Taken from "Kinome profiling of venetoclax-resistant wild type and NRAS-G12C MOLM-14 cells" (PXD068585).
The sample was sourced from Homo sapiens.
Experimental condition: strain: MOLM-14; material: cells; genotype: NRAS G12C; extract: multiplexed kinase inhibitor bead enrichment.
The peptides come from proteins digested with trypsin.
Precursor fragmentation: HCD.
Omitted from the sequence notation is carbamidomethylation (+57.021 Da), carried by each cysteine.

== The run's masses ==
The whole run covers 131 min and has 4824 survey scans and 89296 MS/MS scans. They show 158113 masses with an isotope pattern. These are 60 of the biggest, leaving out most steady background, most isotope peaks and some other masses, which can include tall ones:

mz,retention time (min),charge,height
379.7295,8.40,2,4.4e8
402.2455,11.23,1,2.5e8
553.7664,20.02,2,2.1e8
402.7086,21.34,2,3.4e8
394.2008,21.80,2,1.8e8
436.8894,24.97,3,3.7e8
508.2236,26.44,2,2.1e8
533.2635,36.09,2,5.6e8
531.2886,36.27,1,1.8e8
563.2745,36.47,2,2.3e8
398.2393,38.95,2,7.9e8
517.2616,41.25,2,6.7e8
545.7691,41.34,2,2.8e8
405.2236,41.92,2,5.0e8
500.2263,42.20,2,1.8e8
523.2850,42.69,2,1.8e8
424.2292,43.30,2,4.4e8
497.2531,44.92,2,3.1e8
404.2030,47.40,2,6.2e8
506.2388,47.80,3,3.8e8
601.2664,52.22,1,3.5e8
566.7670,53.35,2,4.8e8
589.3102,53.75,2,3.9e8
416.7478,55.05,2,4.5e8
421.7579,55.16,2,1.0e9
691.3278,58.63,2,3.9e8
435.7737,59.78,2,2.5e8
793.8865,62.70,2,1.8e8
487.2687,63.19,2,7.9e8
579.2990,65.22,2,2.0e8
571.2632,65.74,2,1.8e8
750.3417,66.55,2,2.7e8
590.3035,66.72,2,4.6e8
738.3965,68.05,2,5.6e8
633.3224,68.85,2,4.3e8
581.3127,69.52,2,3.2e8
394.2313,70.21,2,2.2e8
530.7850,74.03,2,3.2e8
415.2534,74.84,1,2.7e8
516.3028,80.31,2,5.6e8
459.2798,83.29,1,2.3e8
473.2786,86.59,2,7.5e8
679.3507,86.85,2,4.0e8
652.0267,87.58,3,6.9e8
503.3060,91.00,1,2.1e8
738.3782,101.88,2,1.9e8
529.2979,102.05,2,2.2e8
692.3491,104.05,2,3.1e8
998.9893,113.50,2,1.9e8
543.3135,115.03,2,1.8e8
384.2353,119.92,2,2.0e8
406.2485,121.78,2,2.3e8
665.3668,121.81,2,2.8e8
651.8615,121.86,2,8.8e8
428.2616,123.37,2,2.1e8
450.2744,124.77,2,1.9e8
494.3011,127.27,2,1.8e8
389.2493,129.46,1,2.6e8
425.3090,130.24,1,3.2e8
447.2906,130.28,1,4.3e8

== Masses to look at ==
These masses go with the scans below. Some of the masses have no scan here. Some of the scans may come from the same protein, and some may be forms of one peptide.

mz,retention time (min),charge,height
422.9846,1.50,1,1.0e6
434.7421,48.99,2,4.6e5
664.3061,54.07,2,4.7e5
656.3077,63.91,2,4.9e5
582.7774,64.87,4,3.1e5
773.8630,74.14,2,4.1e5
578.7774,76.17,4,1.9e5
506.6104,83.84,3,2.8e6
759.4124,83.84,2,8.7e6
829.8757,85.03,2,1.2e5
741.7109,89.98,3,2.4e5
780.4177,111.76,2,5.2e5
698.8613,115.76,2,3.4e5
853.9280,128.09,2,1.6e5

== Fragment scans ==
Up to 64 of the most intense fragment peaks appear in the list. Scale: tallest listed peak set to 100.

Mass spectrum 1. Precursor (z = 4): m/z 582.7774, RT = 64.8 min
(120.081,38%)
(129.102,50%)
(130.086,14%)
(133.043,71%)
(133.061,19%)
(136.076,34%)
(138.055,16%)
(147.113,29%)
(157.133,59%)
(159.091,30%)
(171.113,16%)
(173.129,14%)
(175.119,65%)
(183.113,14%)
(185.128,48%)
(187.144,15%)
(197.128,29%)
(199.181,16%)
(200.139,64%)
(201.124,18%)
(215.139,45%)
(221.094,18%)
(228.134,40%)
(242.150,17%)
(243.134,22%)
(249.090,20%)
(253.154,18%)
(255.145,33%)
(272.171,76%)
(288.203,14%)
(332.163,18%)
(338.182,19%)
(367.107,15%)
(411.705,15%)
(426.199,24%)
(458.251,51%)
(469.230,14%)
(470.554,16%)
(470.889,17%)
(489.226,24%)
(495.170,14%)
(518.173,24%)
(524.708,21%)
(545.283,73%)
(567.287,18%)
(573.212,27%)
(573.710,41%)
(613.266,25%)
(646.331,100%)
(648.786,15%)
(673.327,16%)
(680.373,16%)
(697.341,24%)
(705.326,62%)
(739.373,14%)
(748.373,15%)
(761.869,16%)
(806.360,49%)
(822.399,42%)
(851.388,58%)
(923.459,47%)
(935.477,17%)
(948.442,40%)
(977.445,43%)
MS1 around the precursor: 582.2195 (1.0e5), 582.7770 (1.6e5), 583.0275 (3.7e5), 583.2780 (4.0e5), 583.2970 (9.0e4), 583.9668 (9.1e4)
Putative peptide: LAM[+15.9949]TPTERPHGSDICTSWPR
Match probability: 99%
Interpreted peaks:
mz,ion
133.04,imm(C(cam))
157.13,a2
159.09,imm(W)
175.12,y1
185.13,b2
255.15,y2-17
272.17,y2
332.16,b3
458.25,y3
470.55,b13^3+
470.89,b13^3+ M+1
545.28,y4
646.33,y5
705.33,b13^2+
761.87,b14^2+
806.36,y6
948.44,y16^2+

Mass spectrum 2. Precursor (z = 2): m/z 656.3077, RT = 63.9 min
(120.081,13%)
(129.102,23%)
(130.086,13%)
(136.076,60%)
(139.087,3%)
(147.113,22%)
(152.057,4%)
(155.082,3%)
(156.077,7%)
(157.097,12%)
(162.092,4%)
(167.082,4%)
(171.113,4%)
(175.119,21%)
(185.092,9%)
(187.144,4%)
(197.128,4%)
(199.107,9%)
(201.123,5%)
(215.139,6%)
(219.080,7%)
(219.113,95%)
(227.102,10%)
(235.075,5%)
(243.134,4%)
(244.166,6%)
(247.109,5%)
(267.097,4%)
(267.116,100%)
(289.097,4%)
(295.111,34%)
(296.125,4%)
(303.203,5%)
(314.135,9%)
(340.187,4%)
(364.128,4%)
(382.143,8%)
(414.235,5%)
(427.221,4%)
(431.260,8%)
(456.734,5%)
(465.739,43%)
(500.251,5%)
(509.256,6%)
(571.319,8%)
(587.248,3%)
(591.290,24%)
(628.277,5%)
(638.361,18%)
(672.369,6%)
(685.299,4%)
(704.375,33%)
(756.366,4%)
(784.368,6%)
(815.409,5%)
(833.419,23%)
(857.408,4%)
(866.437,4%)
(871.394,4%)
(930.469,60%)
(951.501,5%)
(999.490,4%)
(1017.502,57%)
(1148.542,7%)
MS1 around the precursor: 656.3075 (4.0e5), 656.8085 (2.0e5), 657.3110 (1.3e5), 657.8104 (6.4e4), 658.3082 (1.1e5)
Putative peptide: YMSPELCQGVK
Match probability: 99%
Interpreted peaks:
mz,ion
129.10,y1-18
130.09,y1-17
136.08,imm(Y)
147.11,y1
157.10,internal GV
167.08,internal SP-18
185.09,internal SP
199.11,internal PE-28
215.14,internal EL-28
219.08,internal MS
227.10,internal PE
243.13,internal EL
267.12,a2
289.10,internal CQ
295.11,b2
296.13,internal SPE-18
303.20,y3
314.14,internal SPE
340.19,internal PEL
364.13,b3-18
382.14,b3
414.24,y4-17
427.22,internal SPEL
431.26,y4
456.73,y8-18^2+
465.74,y8^2+
500.25,y9-18^2+
509.26,y9^2+
591.29,y5
628.28,internal PELCQ
685.30,internal PELCQG
704.38,y6
815.41,y7-18
833.42,y7
930.47,y8
999.49,y9-18
1017.50,y9
1148.54,y10

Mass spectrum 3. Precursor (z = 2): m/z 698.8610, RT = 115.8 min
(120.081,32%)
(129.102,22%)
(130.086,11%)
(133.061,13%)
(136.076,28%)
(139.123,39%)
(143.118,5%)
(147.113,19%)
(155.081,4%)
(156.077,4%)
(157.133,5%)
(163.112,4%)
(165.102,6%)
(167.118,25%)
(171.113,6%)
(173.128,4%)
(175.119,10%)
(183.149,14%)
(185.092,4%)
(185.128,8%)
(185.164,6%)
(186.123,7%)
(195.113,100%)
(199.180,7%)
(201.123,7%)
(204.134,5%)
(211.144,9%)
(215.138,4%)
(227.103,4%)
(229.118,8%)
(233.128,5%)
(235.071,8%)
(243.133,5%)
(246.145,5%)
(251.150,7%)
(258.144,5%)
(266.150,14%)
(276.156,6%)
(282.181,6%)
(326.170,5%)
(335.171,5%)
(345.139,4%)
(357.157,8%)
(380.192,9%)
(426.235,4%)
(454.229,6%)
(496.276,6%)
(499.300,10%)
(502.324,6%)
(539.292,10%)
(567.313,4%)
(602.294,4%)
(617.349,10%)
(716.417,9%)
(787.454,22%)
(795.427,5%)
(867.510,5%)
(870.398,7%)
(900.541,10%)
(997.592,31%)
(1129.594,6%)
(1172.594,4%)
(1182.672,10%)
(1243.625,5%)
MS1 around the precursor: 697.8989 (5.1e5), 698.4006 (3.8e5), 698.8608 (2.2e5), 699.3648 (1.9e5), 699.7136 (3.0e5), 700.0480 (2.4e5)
Putative peptide: VAGPEVLEPMQLN
Match probability: 85%
Interpreted peaks:
mz,ion
133.06,y1
143.12,a2
171.11,b2
229.12,y2-17
246.15,y2
426.24,a5
454.23,b5
602.29,y5
795.43,b8

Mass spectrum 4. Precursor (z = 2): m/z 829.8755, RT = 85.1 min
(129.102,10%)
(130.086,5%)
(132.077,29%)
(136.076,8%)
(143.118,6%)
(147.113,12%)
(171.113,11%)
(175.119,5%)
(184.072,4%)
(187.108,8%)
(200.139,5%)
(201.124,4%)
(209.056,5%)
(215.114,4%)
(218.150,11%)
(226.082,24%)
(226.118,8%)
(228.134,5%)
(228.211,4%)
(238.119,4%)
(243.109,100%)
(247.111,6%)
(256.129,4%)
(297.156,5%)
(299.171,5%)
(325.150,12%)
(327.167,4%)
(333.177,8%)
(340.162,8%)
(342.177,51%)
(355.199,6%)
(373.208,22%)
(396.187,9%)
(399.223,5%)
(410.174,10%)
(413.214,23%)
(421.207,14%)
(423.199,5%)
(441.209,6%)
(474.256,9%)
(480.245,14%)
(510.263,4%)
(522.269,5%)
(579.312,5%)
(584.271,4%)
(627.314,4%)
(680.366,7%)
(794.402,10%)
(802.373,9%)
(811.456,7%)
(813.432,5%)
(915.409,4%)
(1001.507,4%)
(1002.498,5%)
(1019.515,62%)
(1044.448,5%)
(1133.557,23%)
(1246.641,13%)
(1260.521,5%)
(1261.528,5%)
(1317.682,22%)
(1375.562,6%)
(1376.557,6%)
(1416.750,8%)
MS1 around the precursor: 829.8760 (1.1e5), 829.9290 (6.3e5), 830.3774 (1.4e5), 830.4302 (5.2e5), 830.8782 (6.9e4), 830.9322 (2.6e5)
Putative peptide: LGLDSEEDYYTPQ[+0.9840]K
Match probability: 90%
Interpreted peaks:
mz,ion
129.10,y1-18
130.09,y1-17
136.08,imm(Y)
143.12,a2
147.11,y1
171.11,b2
355.20,y3-18
373.21,y3
399.22,b4
474.26,y4
915.41,y7
1044.45,y8
1260.52,y10
1261.53,y10 M+1
1375.56,y11
1376.56,y11 M+1

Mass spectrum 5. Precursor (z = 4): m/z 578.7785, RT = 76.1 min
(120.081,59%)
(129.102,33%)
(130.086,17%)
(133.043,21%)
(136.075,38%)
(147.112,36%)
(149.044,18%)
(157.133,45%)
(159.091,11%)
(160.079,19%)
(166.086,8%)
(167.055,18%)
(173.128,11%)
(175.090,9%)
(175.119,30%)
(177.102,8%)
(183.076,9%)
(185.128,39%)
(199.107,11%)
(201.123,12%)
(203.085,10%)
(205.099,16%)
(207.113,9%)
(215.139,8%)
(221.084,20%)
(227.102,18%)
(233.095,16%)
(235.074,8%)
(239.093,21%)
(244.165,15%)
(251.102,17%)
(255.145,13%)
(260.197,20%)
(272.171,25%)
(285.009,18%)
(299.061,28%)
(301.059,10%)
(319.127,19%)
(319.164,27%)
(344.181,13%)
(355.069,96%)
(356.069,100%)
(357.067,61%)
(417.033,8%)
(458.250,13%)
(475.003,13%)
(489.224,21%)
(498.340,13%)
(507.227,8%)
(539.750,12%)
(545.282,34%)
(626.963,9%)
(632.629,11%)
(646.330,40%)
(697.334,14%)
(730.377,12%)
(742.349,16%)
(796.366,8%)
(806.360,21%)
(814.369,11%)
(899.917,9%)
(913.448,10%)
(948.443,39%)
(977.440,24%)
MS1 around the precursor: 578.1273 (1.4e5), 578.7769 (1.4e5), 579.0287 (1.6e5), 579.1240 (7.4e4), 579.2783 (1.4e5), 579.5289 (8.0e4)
Relative to scan 1, the neutral mass is about 16.00 Da lighter. Recurring here: that scan's b2, y1, y2, y3, y4, y5, y6 and y16^2+. Shifted by that mass, divided by the ion's charge: scan 1's b13^2+ to 697.33.
Putative peptide: LAMTPTERPHGSDICTSWPR
Match probability: 99%
Interpreted peaks:
mz,ion
133.04,imm(C(cam))
157.13,a2
159.09,imm(W)
175.12,y1
185.13,b2
255.15,y2-17
272.17,y2
458.25,y3
545.28,y4
632.63,y16^3+
646.33,y5
697.33,b13^2+
806.36,y6
899.92,y15^2+
948.44,y16^2+

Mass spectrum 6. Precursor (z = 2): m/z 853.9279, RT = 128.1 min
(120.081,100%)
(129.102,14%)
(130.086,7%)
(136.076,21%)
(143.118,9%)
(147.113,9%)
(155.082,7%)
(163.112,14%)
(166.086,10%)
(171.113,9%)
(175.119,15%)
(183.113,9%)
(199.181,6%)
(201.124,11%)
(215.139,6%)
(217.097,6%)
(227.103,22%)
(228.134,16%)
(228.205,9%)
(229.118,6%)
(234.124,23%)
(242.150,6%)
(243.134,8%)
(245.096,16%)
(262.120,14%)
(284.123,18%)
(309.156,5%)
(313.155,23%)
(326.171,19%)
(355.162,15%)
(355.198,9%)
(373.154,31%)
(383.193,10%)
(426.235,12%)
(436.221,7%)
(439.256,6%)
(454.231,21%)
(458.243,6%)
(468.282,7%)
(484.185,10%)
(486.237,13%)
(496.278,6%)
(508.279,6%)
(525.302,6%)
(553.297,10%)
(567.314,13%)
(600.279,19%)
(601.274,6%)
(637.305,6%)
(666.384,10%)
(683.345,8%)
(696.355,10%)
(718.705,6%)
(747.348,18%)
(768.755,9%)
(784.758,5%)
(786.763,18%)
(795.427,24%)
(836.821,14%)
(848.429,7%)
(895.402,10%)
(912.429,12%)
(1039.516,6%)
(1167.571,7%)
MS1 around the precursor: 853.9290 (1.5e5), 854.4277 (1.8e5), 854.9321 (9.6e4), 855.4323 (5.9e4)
Compared with scan 3, the neutral mass is about 310.13 Da heavier. Shared peaks include that scan's b2, b5 and b8. Moved by the same mass: that scan's y5 to 912.43 (y7 here).
Putative peptide: VAGPEVLEPM[+15.9949]QLNFF
Match probability: 98%
Interpreted peaks:
mz,ion
120.08,imm(F)
143.12,a2
166.09,y1
171.11,b2
228.13,b3
284.12,internal GPE
313.16,y2
326.17,internal PEV
355.16,internal AGPE
373.15,internal PM[+15.9949]Q
383.19,internal GPEV
426.24,a5
436.22,b5-18
439.26,internal PEVL
454.23,b5
486.24,internal PM[+15.9949]QL
525.30,a6
553.30,b6
600.28,internal PM[+15.9949]QLN
666.38,b7
747.35,internal PM[+15.9949]QLNF
795.43,b8
848.43,y7-64
895.40,y7-17
912.43,y7
1039.52,b10
1167.57,b11

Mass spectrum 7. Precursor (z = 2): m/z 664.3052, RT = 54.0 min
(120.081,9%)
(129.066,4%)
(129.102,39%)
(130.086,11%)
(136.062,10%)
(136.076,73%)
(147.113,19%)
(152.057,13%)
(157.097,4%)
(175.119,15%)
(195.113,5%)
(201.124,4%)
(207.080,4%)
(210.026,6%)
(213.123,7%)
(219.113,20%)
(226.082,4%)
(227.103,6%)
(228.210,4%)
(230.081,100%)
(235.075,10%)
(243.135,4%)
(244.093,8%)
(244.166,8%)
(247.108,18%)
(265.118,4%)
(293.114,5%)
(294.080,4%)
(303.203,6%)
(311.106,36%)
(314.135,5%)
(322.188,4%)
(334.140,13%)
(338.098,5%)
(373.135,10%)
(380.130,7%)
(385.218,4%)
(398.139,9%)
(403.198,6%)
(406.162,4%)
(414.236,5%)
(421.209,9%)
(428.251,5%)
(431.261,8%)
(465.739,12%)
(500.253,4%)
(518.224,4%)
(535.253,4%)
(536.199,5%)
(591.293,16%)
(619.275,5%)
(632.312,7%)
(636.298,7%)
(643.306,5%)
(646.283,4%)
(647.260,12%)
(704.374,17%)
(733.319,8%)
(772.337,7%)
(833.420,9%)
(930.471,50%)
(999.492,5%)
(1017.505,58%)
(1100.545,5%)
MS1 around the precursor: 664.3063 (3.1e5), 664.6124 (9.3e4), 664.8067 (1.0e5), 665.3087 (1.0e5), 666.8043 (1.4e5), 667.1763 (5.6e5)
Relative to scan 2, the neutral mass is about 16.00 Da heavier. Recurring here: that scan's y3, y4, y5, y6, y7, y8, y8^2+ and y9. Shifted by that mass: scan 2's b2 to 311.11, b3 to 398.14.
Putative peptide: YM[+15.9949]SPELCQGVK
Match probability: 99%
Interpreted peaks:
mz,ion
129.10,y1-18
130.09,y1-17
136.08,imm(Y)
147.11,y1
157.10,internal GV
207.08,internal M[+15.9949]S-28
227.10,internal PE
235.08,internal M[+15.9949]S
243.14,internal EL
247.11,b2-64
303.20,y3
311.11,b2
314.14,internal SPE
334.14,b3-64
380.13,b3-18
398.14,b3
414.24,y4-17
431.26,y4
465.74,y8^2+
500.25,y9-18^2+
591.29,y5
704.37,y6
833.42,y7
930.47,y8
999.49,y9-18
1017.51,y9
1100.55,y10-64

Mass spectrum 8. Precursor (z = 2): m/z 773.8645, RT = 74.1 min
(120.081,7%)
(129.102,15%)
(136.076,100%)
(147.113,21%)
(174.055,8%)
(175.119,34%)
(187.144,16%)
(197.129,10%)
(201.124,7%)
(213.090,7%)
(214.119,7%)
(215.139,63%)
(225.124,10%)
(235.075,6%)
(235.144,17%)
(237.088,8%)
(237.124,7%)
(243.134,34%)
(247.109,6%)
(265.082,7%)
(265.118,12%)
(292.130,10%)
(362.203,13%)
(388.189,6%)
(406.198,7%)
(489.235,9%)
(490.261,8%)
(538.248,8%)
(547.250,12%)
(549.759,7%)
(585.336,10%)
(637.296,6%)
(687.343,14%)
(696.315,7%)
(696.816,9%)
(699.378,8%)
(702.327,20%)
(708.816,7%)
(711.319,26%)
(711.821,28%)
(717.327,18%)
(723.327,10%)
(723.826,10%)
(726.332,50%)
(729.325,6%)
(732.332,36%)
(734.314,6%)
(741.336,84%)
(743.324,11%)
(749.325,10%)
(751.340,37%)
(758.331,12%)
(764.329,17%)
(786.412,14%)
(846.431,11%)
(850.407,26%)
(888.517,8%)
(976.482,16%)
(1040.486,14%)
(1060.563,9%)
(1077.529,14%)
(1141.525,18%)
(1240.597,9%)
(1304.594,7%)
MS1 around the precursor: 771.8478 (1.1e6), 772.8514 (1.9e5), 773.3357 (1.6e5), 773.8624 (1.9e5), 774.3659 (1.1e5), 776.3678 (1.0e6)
Putative peptide: ELYTW[+3.9949]VNM[+15.9949]QGGTK
Match probability: 90%
Interpreted peaks:
mz,ion
129.10,y1-18
136.08,imm(Y)
147.11,y1
215.14,a2
225.12,b2-18
243.13,b2
362.20,y4
388.19,b3-18
406.20,b3
489.24,b4-18
490.26,y5
637.30,y6
687.34,y7-64
734.31,y7-17
751.34,y7
786.41,y8-64
850.41,y8
976.48,y9-64
1040.49,y9
1077.53,y10-64
1141.53,y10
1240.60,y11-64
1304.59,y11

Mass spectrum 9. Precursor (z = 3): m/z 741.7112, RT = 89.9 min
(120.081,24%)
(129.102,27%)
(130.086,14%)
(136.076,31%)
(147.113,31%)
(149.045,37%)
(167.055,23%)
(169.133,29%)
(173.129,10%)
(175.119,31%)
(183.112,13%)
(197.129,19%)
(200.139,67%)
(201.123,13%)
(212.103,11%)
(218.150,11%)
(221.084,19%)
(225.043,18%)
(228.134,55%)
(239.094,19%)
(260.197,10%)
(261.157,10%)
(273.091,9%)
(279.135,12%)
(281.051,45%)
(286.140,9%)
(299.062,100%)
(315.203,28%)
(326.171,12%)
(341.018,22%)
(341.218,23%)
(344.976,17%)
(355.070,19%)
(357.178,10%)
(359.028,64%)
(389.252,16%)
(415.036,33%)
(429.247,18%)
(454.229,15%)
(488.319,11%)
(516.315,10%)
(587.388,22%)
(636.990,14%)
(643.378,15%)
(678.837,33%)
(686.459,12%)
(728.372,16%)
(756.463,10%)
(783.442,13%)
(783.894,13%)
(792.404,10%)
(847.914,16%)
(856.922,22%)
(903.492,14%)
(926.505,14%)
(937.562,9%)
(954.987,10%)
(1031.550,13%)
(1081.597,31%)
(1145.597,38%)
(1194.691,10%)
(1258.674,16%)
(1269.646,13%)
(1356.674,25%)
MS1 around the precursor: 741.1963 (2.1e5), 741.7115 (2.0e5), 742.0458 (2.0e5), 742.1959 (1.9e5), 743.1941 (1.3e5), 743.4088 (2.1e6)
Putative peptide: LSNPVEQVSCGDNHVVVLTR
Match probability: 99%
Interpreted peaks:
mz,ion
173.13,a2
175.12,y1
183.11,b2-18
201.12,b2
326.17,internal PVE
357.18,internal VEQ
389.25,y3
454.23,internal PVEQ
488.32,y4
587.39,y5
636.99,y17^3+
678.84,y12^2+
686.46,y6
728.37,y13^2+
783.89,y14-17^2+
792.40,y14^2+
847.91,y15-18^2+
856.92,y15^2+
937.56,y8
954.99,y17^2+
1269.65,y11
1356.67,y12

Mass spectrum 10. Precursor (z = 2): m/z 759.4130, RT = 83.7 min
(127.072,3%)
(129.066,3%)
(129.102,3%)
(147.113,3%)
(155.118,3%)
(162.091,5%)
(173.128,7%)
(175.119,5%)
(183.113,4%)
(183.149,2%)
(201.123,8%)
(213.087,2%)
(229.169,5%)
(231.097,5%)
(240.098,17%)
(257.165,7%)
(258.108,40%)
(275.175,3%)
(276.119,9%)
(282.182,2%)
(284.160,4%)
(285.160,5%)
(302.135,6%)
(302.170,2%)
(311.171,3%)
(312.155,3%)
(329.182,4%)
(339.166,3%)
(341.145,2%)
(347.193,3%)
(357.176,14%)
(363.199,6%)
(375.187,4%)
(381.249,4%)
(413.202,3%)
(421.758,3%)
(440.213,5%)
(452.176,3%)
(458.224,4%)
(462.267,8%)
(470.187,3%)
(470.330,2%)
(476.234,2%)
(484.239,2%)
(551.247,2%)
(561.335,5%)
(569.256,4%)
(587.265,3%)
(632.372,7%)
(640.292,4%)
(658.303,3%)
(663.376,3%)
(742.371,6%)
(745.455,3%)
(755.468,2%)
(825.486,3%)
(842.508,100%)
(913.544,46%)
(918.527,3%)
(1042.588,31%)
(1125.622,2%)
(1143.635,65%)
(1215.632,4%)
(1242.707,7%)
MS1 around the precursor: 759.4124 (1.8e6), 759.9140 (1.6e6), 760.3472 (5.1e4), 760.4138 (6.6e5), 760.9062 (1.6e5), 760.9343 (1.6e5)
Putative peptide: SSTVTEAPIAVVTSR
Match probability: 99%
Interpreted peaks:
mz,ion
173.13,internal TV-28
175.12,y1
183.11,internal TV-18
201.12,internal TV
213.09,internal TE-18
231.10,internal TE
258.11,b3-18
276.12,b3
282.18,internal API
284.16,internal TVT-18
302.14,internal TEA
302.17,internal TVT
347.19,a4
357.18,b4-18
363.20,y3
375.19,b4
381.25,internal PIAV
421.76,y8^2+
458.22,b5-18
462.27,y4
476.23,b5
561.34,y5
587.27,b6-18
632.37,y6
658.30,b7-18
663.38,y13-18^2+
745.46,y7
825.49,y8-17
842.51,y8
913.54,y9
1042.59,y10
1125.62,y11-18
1143.64,y11
1242.71,y12

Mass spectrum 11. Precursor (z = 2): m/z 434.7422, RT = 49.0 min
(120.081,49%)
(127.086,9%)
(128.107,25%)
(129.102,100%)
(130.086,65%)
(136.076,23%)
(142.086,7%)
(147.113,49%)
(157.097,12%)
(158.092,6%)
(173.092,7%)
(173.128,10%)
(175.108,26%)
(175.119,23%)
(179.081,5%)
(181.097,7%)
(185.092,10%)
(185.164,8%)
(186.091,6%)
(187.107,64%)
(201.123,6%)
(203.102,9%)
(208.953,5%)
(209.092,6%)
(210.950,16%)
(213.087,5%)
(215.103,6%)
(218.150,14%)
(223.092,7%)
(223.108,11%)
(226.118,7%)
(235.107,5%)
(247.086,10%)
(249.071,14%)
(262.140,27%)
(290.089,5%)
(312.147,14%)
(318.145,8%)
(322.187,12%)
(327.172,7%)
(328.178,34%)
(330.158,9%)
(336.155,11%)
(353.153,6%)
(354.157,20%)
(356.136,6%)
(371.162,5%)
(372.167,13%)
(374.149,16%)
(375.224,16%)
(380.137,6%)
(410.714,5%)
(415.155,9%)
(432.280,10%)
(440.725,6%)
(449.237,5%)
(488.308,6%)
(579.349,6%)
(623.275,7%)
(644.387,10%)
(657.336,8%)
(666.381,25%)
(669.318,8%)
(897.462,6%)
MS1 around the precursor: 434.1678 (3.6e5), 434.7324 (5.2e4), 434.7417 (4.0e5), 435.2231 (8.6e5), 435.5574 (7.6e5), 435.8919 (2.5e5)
Putative peptide: TTSFTLAK
Match probability: 99%
Interpreted peaks:
mz,ion
120.08,imm(F)
129.10,y1-18
130.09,y1-17
147.11,y1
175.11,a2
185.09,b2-18
201.12,y2-17
203.10,b2
218.15,y2
262.14,a3
318.15,internal TSF-18
336.16,internal TSF
432.28,y4
449.24,internal SFTL
579.35,y5
666.38,y6

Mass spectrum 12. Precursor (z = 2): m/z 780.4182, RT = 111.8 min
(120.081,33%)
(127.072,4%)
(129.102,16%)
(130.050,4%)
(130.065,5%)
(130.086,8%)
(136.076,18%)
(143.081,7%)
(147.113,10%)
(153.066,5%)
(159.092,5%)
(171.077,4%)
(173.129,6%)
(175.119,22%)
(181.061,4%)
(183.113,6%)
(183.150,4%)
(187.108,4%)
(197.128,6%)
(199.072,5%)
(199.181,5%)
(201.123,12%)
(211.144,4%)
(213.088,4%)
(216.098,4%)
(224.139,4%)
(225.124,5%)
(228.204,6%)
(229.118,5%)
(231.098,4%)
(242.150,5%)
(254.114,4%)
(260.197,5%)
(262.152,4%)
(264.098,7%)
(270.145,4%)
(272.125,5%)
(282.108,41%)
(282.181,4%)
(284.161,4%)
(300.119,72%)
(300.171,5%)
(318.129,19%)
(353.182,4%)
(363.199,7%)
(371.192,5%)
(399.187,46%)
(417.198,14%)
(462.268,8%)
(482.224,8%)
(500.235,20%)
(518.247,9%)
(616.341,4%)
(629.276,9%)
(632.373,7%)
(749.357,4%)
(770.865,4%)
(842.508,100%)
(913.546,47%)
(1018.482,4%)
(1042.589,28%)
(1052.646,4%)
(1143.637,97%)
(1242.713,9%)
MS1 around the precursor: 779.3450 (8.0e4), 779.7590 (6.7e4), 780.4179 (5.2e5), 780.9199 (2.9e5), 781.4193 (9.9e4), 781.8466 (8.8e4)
Against scan 10, the neutral mass is about 42.01 Da heavier. Shared peaks include that scan's y3, y4, y6, y8, y9, y10, y11 and y12. Shifted by that mass: that scan's b3 to 318.13, b4 to 417.20, b5 to 518.25.
Putative peptide: [+42.0106]-SSTVTEAPIAVVTSR
Match probability: 90%
Interpreted peaks:
mz,ion
130.05,b1
173.13,internal TV-28
175.12,y1
183.11,internal TV-18
183.15,internal PI-28
199.07,b2-18
201.12,internal TV
211.14,internal PI
213.09,internal TE-18
231.10,internal TE
262.15,y2
282.18,internal API
300.12,b3-18
318.13,b3
363.20,y3
399.19,b4-18
417.20,b4
462.27,y4
500.24,b5-18
518.25,b5
629.28,b6-18
632.37,y6
842.51,y8
913.55,y9
1042.59,y10
1143.64,y11
1242.71,y12

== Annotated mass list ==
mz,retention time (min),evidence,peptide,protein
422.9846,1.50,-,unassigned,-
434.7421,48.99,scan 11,TTSFTLAK,NEK9
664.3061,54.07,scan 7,YM[+15.9949]SPELCQGVK,NEK9
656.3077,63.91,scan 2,YMSPELCQGVK,NEK9
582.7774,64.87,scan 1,LAM[+15.9949]TPTERPHGSDICTSWPR,NEK9
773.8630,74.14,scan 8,ELYTW[+3.9949]VNM[+15.9949]QGGTK,NEK9
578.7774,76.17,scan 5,LAMTPTERPHGSDICTSWPR,NEK9
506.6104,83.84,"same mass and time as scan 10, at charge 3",SSTVTEAPIAVVTSR,NEK9
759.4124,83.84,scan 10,SSTVTEAPIAVVTSR,NEK9
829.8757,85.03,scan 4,LGLDSEEDYYTPQ[+0.9840]K,NEK9
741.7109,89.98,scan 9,LSNPVEQVSCGDNHVVVLTR,NEK9
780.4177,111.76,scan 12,[+42.0106]-SSTVTEAPIAVVTSR,NEK9
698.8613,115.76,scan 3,VAGPEVLEPMQLN,NEK9
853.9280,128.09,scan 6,VAGPEVLEPM[+15.9949]QLNFF,NEK9

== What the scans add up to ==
- Scans 1, 2, 3, 4, 5, 6, 7, 8, 9, 10, 11 and 12: 9 peptides of Serine/threonine-protein kinase Nek9 (NEK9, Q8TD19). These scans cover residues 217-227, 331-345, 389-401, 463-497, 512-525, 585-592 and 682-701 of its 979 residues.